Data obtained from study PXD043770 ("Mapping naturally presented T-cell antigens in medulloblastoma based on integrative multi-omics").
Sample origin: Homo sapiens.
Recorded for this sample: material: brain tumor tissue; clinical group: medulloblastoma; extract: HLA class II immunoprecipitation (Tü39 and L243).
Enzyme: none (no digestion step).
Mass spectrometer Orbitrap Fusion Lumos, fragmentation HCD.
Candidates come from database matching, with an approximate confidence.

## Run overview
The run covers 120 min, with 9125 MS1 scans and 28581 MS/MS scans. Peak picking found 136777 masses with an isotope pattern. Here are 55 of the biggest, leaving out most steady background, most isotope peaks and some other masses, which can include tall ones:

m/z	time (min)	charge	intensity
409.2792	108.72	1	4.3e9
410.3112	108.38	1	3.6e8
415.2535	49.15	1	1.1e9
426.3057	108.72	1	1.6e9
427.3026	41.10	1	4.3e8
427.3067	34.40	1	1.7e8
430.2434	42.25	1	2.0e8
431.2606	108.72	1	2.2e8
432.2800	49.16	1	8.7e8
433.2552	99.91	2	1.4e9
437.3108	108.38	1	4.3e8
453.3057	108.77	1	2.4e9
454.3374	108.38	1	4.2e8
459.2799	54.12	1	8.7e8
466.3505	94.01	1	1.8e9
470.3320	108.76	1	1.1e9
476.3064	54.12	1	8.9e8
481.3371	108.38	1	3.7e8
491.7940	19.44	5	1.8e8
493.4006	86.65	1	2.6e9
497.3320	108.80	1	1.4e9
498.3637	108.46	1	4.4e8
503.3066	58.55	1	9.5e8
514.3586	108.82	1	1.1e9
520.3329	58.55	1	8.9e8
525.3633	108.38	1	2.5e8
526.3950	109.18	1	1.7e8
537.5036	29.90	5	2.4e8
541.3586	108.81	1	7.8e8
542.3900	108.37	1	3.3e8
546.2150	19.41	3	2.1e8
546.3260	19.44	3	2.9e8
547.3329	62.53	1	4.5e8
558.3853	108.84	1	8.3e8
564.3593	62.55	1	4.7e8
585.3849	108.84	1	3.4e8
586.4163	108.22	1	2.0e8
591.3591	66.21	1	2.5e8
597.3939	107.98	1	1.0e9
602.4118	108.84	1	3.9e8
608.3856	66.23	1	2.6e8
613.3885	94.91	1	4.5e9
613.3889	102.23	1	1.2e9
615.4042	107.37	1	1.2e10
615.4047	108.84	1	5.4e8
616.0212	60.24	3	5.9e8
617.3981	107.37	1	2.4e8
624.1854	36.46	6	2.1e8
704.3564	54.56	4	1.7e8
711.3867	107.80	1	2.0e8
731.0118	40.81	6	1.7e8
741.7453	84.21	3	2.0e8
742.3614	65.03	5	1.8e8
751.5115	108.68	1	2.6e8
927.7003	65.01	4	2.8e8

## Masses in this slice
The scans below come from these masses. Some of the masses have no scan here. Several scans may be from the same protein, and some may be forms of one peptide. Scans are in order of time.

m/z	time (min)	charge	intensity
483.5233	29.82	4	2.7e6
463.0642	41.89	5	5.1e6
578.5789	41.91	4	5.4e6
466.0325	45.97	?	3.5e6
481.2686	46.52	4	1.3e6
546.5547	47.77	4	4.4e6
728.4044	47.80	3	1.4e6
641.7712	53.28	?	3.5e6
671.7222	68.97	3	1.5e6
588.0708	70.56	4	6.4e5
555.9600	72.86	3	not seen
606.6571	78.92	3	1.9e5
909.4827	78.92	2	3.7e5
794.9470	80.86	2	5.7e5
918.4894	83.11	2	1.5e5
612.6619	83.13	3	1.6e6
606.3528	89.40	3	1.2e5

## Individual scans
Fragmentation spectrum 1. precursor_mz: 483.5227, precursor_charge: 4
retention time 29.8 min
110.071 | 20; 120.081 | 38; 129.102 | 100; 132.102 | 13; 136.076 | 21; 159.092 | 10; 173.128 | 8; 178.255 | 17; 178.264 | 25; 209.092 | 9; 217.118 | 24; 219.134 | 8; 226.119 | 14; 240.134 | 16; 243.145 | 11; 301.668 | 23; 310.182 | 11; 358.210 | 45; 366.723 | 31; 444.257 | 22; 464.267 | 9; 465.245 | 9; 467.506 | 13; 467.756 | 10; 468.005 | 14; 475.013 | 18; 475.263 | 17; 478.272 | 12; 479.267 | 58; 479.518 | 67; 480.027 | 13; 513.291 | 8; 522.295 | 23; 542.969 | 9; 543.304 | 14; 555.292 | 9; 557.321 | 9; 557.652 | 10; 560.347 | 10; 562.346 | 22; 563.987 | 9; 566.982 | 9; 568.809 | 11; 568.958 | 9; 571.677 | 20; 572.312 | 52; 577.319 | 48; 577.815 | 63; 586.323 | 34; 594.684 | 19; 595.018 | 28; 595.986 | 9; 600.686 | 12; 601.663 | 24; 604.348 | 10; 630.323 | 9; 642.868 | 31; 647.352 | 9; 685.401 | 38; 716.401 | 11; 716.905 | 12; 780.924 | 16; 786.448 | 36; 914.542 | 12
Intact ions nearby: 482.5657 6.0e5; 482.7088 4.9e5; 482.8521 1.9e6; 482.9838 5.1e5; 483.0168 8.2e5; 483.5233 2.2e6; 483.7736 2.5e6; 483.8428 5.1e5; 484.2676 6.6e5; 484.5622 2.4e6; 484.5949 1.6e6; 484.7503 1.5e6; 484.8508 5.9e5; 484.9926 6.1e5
Best candidate: KNKEFLQEKTLQRAPT, probability 99%
Protein: Serine/threonine-protein kinase OSR1 (OXSR1, O95747)
What each peak is:
F immonium 120.081
y2 217.118
b2-NH3 226.119
b2 243.145
y4 444.257
prec-NH3++++ 479.267
prec-NH3++++ 13C 479.518
y9-H2O++ 513.291
y9++ 522.295
y5-NH3 555.292
y5 572.312
y10-H2O++ 577.319
y10-NH3++ 577.815
y10++ 586.323
y15+++ 601.663
b5-NH3 630.323
y11++ 642.868
b5 647.352
y6 685.401
y12++ 716.401
y12++ 13C 716.905
y13++ 780.924
y7 786.448
y8 914.542

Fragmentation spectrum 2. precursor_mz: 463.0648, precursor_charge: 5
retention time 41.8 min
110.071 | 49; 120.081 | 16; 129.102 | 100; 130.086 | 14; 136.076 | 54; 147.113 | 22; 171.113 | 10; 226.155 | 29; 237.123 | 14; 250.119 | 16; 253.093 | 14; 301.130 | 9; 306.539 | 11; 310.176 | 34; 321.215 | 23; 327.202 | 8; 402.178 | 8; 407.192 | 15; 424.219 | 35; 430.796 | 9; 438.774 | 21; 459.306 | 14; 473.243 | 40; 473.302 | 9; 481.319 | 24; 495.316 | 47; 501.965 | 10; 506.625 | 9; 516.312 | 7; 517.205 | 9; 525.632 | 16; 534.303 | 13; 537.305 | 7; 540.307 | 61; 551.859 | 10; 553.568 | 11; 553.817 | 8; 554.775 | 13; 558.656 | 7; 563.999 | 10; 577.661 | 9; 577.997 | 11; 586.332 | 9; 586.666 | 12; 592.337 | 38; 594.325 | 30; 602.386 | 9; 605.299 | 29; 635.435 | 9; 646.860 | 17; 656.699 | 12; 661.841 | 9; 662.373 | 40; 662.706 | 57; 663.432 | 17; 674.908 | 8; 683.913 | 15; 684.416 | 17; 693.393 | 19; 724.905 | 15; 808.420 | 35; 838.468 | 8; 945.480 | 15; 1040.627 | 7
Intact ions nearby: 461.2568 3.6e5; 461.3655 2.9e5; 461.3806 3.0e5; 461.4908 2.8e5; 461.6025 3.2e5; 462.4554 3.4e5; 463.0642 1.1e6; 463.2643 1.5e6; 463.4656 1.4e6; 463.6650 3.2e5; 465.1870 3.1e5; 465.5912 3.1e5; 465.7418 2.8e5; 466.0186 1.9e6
Best candidate: TPKPKRPAILTYHDVGLNYK, probability 99%
Protein: Protein NDRG2 (NDRG2, Q9UN36)
What each peak is:
H immonium 110.071
y1-H2O 129.102
y1-NH3 130.086
Y immonium 136.076
y1 147.113
a2 171.113
internal PK 226.155
internal HD 253.093
internal YH 301.130
y2 310.176
b3 327.202
internal TYH 402.178
y3-NH3 407.192
y3 424.219
b8++ 438.774
y8++ 473.243
b9++ 495.316
b13+++ 501.965
internal TYHD 517.205
y4 537.305
b14+++ 540.307
b10++ 551.859
y9++ 554.775
b16+++ 592.337
y5 594.325
b11++ 602.386
y10++ 605.299
y11++ 661.841
y17+++ 662.373
y17+++ 13C 662.706
internal PKRPAI 663.432
b12-H2O++ 674.908
b12++ 683.913
b12++ 13C 684.416
y6 693.393
y7 808.420
y8 945.480

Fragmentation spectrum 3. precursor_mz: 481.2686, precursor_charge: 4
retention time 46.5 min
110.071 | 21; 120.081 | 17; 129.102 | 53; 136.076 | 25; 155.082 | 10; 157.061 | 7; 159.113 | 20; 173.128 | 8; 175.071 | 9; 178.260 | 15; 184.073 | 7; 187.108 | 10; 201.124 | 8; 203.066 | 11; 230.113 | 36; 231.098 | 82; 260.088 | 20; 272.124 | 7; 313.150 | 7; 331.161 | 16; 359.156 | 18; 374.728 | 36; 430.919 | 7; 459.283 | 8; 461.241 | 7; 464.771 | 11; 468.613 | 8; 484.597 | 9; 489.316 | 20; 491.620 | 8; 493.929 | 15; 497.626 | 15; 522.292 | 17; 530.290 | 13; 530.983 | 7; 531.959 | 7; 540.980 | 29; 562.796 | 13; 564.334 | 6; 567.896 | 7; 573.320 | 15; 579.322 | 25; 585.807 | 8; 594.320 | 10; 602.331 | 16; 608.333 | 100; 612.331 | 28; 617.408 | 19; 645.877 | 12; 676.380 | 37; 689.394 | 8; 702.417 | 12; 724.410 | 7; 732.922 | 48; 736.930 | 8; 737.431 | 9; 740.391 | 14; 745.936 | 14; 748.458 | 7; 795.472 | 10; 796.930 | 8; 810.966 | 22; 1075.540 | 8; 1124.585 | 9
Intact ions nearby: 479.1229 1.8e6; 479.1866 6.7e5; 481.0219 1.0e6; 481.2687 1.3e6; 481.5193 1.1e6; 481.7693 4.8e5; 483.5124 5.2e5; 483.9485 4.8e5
Best candidate: VSDGVIKVFNDMKVRKS, probability 99%
Protein: Cofilin-1 (CFL1, P23528)
What each peak is:
F immonium 120.081
a2 159.113
internal SD-CO 175.071
b2 187.108
internal SD 203.066
internal SDG 260.088
internal DGV 272.124
a4 331.161
b4 359.156
y6++ 374.728
y4 489.316
b10++ 530.290
y14+++ 540.980
y9++ 562.796
y15+++ 579.322
y16+++ 608.333
y10++ 612.331
y5 617.408
y11++ 676.380
y12-NH3++ 724.410
y12++ 732.922
y14++ 810.966
y9 1124.585

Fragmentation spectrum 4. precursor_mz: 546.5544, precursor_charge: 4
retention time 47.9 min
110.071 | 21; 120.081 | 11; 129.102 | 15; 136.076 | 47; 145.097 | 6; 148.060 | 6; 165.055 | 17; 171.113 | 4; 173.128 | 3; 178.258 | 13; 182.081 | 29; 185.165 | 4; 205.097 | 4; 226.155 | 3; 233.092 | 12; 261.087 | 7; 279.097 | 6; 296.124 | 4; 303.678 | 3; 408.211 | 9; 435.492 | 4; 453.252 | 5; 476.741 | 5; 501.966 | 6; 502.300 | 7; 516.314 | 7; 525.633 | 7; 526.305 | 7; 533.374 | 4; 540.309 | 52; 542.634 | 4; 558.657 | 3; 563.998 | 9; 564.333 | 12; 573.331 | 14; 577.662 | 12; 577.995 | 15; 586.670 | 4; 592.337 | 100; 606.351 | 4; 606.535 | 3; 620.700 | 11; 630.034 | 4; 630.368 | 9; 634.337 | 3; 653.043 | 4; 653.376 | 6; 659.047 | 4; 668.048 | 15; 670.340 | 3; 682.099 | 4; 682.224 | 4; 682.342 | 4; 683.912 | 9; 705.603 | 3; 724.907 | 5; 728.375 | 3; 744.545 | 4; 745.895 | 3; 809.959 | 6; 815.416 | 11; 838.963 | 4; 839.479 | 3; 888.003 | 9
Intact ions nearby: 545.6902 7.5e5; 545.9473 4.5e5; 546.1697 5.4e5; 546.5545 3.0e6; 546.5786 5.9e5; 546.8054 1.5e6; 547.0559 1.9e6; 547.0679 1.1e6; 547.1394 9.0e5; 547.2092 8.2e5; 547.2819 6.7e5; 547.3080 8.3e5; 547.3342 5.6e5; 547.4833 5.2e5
Compared with scan 2, this peptide measures about 128.10 Da lighter. Shared peaks include scan 2's b12++, b13+++, b14+++ and b16+++. Shifted by that mass: scan 2's y2 to 182.081 (y1 here), y3 to 296.124 (y2 here).
Best candidate: TPKPKRPAILTYHDVGLNY, probability 90%
Protein: Protein NDRG2 (NDRG2, Q9UN36)
What each peak is:
H immonium 110.071
Y immonium 136.076
a2 171.113
y1 182.081
internal PK 226.155
y2-NH3 279.097
y2 296.124
b13+++ 501.966
b13+++ 13C 502.300
b14+++ 540.309
b15+++ 573.331
b16+++ 592.337
b17+++ 630.034
b18+++ 668.048
b12++ 683.912
b14++ 809.959
b16++ 888.003

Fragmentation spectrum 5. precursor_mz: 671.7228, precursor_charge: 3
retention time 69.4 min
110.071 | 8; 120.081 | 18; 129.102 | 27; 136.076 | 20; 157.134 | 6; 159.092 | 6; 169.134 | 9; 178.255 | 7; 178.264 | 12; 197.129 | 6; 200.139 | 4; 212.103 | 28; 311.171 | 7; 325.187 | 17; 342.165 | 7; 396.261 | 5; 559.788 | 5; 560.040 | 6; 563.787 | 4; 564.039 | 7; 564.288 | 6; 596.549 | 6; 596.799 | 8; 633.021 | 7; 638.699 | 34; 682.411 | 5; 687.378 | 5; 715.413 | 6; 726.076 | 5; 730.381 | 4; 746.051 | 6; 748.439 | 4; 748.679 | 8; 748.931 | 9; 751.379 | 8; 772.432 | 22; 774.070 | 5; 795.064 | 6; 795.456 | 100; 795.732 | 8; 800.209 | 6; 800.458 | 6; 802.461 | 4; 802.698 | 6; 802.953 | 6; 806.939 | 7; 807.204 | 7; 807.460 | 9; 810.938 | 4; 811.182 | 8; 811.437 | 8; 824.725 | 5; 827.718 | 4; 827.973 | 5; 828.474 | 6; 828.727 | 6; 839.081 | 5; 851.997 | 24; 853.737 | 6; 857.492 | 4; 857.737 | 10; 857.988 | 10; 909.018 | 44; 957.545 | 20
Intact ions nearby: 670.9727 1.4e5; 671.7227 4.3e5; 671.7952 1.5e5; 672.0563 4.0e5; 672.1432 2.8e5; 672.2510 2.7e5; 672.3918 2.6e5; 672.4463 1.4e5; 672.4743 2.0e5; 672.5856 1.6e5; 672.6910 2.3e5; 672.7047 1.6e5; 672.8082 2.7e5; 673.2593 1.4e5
Best candidate: VPNLPEISSIRRVPLPPE, probability 90%
Protein: Nuclear pore complex protein Nup155 (NUP155, O75694)
What each peak is:
a2 169.134
b2 197.129
b3 311.171
internal PNL 325.187
y3 342.165
y17+++ 638.699
y12++ 682.411
y14++ 795.456
y15++ 851.997
y16++ 909.018
y17++ 957.545

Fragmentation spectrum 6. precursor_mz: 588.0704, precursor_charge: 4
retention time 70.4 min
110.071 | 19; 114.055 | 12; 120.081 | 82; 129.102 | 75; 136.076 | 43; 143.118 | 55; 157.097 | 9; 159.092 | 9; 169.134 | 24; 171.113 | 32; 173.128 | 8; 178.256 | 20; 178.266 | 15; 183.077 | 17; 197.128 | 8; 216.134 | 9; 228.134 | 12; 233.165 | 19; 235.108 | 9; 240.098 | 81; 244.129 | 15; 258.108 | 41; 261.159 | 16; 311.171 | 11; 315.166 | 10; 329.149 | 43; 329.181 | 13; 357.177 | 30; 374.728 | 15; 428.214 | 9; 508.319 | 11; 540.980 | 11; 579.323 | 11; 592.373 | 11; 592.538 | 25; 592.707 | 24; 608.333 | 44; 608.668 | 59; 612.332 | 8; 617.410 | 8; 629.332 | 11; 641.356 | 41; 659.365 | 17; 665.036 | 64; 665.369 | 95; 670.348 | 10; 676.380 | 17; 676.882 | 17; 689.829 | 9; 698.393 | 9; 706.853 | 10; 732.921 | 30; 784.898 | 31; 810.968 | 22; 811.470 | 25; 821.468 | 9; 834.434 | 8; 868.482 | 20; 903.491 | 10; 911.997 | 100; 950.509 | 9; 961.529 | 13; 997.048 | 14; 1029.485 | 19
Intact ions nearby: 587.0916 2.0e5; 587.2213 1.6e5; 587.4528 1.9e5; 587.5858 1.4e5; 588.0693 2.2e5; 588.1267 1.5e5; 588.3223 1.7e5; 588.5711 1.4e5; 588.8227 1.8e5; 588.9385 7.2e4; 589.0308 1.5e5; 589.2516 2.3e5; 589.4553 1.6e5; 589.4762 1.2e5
Compared with scan 3, this peptide measures about 427.21 Da heavier. Recurring here: scan 3's y6++, y10++, y11++, y12++, y14++, y14+++, y15+++ and y16+++.
Best candidate: (ac)-ASGVAVSDGVIKVFNDMKVRKS, probability 99%
Protein: Cofilin-1 (CFL1, P23528)
What each peak is:
b1 114.055
F immonium 120.081
internal GV-CO 129.102
internal VA-CO 143.118
internal GV 157.097
internal VA 171.113
b2-H2O 183.077
y2-H2O 216.134
internal GVA 228.134
b3-H2O 240.098
internal SGV 244.129
b3 258.108
internal SGVA 315.166
a4 329.181
b4 357.177
y6++ 374.728
b5 428.214
y14+++ 540.980
y15+++ 579.323
y16+++ 608.333
y16+++ 13C 608.668
y10++ 612.332
y5 617.410
y17+++ 641.356
y18+++ 665.036
y18+++ 13C 665.369
y11++ 676.380
y11++ 13C 676.882
y12++ 732.921
y14++ 810.968
y14++ 13C 811.470
y15++ 868.482
y16-NH3++ 903.491
y16++ 911.997
y17++ 961.529
y18++ 997.048

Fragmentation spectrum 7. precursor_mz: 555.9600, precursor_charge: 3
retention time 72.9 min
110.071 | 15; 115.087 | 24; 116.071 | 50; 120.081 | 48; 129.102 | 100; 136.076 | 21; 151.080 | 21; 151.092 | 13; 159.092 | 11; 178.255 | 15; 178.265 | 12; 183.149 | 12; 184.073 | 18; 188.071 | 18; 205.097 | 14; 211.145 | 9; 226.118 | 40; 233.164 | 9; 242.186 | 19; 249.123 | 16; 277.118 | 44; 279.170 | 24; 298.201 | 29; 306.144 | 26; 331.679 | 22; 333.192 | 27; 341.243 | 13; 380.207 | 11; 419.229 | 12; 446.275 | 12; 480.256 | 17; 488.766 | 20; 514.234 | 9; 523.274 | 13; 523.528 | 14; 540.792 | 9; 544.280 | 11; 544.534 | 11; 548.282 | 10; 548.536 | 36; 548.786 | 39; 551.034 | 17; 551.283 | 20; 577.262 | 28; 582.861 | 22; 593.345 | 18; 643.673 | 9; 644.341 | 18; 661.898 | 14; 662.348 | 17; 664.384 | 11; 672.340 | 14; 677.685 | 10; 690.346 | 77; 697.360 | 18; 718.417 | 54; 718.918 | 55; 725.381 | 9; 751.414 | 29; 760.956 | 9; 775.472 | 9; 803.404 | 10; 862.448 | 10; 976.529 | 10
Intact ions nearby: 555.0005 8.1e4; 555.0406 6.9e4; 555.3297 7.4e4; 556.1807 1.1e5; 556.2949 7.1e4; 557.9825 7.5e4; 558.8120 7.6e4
Best candidate: GDKEFLPQSAFLKW, probability 99%
Protein: Lysosomal acid lipase/cholesteryl ester hydrolase (LIPA, P38571)
What each peak is:
F immonium 120.081
b3++ 151.080
W immonium 159.092
y1 205.097
internal SAF 306.144
y2 333.192
internal SAFL 419.229
y3 446.275
y8-NH3++ 480.256
y8++ 488.766
b5 577.262
y4 593.345
internal PQSAFL 644.341
a6 662.348
y5 664.384
b6-H2O 672.340
b6 690.346
y6 751.414
y7-NH3 862.448
y8 976.529

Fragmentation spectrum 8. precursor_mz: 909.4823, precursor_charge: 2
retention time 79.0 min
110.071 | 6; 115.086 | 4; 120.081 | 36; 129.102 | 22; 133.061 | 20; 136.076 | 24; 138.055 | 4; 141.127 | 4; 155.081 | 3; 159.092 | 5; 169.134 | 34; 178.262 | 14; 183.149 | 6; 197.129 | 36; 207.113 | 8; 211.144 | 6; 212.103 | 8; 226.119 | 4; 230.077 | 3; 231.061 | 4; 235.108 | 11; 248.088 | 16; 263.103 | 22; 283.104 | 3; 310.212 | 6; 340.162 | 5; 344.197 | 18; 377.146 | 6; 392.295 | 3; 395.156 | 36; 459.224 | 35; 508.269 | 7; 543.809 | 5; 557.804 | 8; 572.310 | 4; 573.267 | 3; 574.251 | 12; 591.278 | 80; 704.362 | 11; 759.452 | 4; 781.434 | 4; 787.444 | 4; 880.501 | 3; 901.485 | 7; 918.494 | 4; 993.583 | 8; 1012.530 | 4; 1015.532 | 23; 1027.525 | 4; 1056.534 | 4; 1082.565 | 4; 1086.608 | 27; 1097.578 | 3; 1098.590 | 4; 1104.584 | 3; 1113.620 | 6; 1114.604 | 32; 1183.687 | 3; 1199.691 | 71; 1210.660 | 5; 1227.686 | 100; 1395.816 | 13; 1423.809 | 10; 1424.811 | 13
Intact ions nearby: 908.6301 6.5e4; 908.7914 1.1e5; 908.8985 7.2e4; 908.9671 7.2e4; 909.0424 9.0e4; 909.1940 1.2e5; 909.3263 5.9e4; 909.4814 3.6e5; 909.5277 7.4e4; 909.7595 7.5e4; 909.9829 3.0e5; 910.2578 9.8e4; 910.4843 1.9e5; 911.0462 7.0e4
Best candidate: AYPRISVNNVLPVFDN, probability 99%
Protein: Cathepsin D (CTSD, P07339)
What each peak is:
F immonium 120.081
y1 133.061
Y immonium 136.076
internal PV-CO 169.134
internal LP-CO 183.149
internal PV 197.129
a2 207.113
internal LP 211.144
y2-H2O 230.077
y2-NH3 231.061
b2 235.108
y2 248.088
internal FD 263.103
internal VLP 310.212
internal PVF 344.197
y3-H2O 377.146
y3 395.156
internal PVFD 459.224
b9++ 508.269
b10++ 557.804
y5-H2O 573.267
y5-NH3 574.251
y5 591.278
y6 704.362
a7 759.452
b7 787.444
b8 901.485
b9 1015.532
a10 1086.608
b10-NH3 1097.578
b10-NH3 13C 1098.590
b10 1114.604
a11 1199.691
b11-NH3 1210.660
b11 1227.686
a13 1395.816
b13 1423.809
b13 13C 1424.811

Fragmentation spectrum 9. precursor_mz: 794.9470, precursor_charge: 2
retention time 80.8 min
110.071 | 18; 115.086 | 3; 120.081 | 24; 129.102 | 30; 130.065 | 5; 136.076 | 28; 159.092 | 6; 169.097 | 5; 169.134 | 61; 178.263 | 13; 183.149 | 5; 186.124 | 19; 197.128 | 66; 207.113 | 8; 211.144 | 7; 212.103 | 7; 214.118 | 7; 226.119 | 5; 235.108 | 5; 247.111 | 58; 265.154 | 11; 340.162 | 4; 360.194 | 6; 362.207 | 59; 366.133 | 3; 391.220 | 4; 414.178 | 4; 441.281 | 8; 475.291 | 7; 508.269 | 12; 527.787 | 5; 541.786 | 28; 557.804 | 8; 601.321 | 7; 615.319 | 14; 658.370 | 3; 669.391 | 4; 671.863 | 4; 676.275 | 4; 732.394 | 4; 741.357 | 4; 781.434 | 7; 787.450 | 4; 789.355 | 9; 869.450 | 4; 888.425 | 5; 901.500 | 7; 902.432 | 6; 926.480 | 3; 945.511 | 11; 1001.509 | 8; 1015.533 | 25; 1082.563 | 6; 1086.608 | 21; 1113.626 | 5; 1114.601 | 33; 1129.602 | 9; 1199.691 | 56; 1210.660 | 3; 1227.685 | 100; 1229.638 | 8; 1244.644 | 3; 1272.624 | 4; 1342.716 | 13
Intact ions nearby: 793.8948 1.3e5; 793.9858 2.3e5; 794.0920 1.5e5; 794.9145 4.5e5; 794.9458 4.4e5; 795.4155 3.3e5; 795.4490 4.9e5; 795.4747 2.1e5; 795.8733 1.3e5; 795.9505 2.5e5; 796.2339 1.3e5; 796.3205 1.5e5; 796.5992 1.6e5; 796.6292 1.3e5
Compared with scan 8, the neutral mass is about 229.07 Da lighter. The peaks in common include scan 8's b2, b7, b9, b9++, b10, b10++ and b11. Shifted by that mass: scan 8's y5 to 362.207 (y3 here), y6 to 475.291 (y4 here).
Best candidate: AYPRISVNNVLPVF, probability 99%
Protein: Cathepsin D (CTSD, P07339)
What each peak is:
F immonium 120.081
Y immonium 136.076
a2 207.113
b2 235.108
y2 265.154
y3 362.207
y4 475.291
b9++ 508.269
b10++ 557.804
b7 787.450
b9 1015.533
a10 1086.608
b10 1114.601
a11 1199.691
b11-NH3 1210.660
b11 1227.685

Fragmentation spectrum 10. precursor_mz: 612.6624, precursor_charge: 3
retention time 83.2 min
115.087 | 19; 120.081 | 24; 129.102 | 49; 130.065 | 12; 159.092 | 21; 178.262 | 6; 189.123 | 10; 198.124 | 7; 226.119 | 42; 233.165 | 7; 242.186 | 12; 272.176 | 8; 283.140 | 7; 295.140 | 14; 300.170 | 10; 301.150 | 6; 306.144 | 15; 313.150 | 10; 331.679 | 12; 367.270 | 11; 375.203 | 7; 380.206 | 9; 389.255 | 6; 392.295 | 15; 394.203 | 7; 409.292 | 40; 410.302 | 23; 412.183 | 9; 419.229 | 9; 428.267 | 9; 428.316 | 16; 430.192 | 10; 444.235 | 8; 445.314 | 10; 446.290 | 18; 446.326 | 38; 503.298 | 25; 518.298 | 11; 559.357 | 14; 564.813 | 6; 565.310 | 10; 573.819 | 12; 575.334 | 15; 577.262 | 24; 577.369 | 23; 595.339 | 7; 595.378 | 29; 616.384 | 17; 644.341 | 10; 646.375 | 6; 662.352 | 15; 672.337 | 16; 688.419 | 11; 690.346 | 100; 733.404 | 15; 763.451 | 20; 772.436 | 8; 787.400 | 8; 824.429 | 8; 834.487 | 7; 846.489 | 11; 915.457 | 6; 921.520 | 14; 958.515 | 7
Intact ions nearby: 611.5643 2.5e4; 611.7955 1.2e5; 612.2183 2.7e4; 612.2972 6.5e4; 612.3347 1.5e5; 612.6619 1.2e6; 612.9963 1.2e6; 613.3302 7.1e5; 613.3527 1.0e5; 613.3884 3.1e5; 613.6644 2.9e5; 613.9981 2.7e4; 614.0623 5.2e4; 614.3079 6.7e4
Against scan 7, the neutral mass is about 170.11 Da heavier. Shared peaks include that scan's b5 and b6. Shifted by that mass: that scan's y1 to 375.203 (y3 here), y2 to 503.298 (y4 here), y3 to 616.384 (y5 here), y4 to 763.451 (y6 here), y5 to 834.487 (y7 here).
Best candidate: GDKEFLPQSAFLKWLG, probability 99%
Protein: Lysosomal acid lipase/cholesteryl ester hydrolase (LIPA, P38571)
What each peak is:
F immonium 120.081
W immonium 159.092
y2 189.123
b3-H2O 283.140
internal PQS-H2O 295.140
b3 301.150
internal SAF 306.144
internal PQS 313.150
y3 375.203
internal FLK 389.255
b7++ 394.203
b4-H2O 412.183
internal SAFL 419.229
internal LKW 428.267
b4 430.192
y4 503.298
internal KEFL 518.298
y10-H2O++ 564.813
y10-NH3++ 565.310
y10++ 573.819
internal FLKW 575.334
b5 577.262
y5 616.384
internal PQSAFL 644.341
a6 662.352
b6-H2O 672.337
b6 690.346
y6 763.451
b7 787.400
b14++ 824.429
y7 834.487
b8 915.457
y8 921.520

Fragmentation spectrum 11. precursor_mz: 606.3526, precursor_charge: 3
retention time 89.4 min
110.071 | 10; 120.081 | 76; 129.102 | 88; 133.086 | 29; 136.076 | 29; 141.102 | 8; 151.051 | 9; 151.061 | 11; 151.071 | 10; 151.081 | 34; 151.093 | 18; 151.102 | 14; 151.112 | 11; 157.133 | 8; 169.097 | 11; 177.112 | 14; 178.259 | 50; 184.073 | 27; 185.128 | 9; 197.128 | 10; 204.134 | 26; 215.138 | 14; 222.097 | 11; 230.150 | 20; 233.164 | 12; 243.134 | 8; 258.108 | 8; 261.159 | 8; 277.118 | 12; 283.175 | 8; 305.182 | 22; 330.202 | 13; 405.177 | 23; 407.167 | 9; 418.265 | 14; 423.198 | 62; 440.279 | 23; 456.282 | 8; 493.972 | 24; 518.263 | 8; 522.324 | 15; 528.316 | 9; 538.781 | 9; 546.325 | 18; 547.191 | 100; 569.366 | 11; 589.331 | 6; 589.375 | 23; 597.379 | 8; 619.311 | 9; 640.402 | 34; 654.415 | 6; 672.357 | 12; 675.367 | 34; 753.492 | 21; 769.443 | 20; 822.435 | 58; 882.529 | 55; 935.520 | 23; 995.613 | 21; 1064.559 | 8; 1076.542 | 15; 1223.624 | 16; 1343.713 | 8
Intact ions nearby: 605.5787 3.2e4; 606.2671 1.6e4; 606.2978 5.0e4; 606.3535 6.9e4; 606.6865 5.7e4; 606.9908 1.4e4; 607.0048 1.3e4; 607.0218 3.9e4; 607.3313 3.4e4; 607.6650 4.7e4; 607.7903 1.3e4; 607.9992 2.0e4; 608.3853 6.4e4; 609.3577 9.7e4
Best candidate: LDKVLALELFEQITKG, probability 99%
Protein: Interferon-induced, double-stranded RNA-activated protein kinase (EIF2AK2, P19525)
What each peak is:
F immonium 120.081
y2 204.134
y3 305.182
internal FEQ 405.177
y4 418.265
b4 456.282
internal LFEQ 518.263
y5-H2O 528.316
y5 546.325
b5 569.366
y10++ 589.331
b6 640.402
y6 675.367
b7 753.492
y7 822.435
b8 882.529
y8 935.520
b9 995.613
y9 1064.559

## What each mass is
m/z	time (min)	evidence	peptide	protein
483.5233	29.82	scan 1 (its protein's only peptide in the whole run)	KNKEFLQEKTLQRAPT	OXSR1 (rests on one peptide)
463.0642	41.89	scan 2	TPKPKRPAILTYHDVGLNYK	NDRG2
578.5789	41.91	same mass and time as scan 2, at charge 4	TPKPKRPAILTYHDVGLNYK	NDRG2
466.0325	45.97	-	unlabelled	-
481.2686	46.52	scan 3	VSDGVIKVFNDMKVRKS	CFL1
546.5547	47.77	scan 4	TPKPKRPAILTYHDVGLNY	NDRG2
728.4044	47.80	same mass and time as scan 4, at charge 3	TPKPKRPAILTYHDVGLNY	NDRG2
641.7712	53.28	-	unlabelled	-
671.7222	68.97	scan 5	VPNLPEISSIRRVPLPPE	NUP155
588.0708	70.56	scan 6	(ac)-ASGVAVSDGVIKVFNDMKVRKS	CFL1
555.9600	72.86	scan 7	GDKEFLPQSAFLKW	LIPA
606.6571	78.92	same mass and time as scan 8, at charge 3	AYPRISVNNVLPVFDN	CTSD
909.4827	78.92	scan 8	AYPRISVNNVLPVFDN	CTSD
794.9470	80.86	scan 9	AYPRISVNNVLPVF	CTSD
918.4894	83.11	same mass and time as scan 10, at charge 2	GDKEFLPQSAFLKWLG	LIPA
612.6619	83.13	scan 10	GDKEFLPQSAFLKWLG	LIPA
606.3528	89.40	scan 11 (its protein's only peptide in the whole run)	LDKVLALELFEQITKG	EIF2AK2 (rests on one peptide)

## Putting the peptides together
- Scans 2 and 4: 2 peptides of Protein NDRG2 (NDRG2, Q9UN36). These scans cover residues 57-76 of its 371 residues.
- Scans 3 and 6: 2 peptides of Cofilin-1 (CFL1, P23528). These scans cover residues 2-23 of its 166 residues.
- Scans 7 and 10: 2 peptides of Lysosomal acid lipase/cholesteryl ester hydrolase (LIPA, P38571). These scans cover residues 229-244 of its 399 residues.
- Scans 8 and 9: 2 peptides of Cathepsin D (CTSD, P07339). These scans cover residues 202-217 of its 412 residues.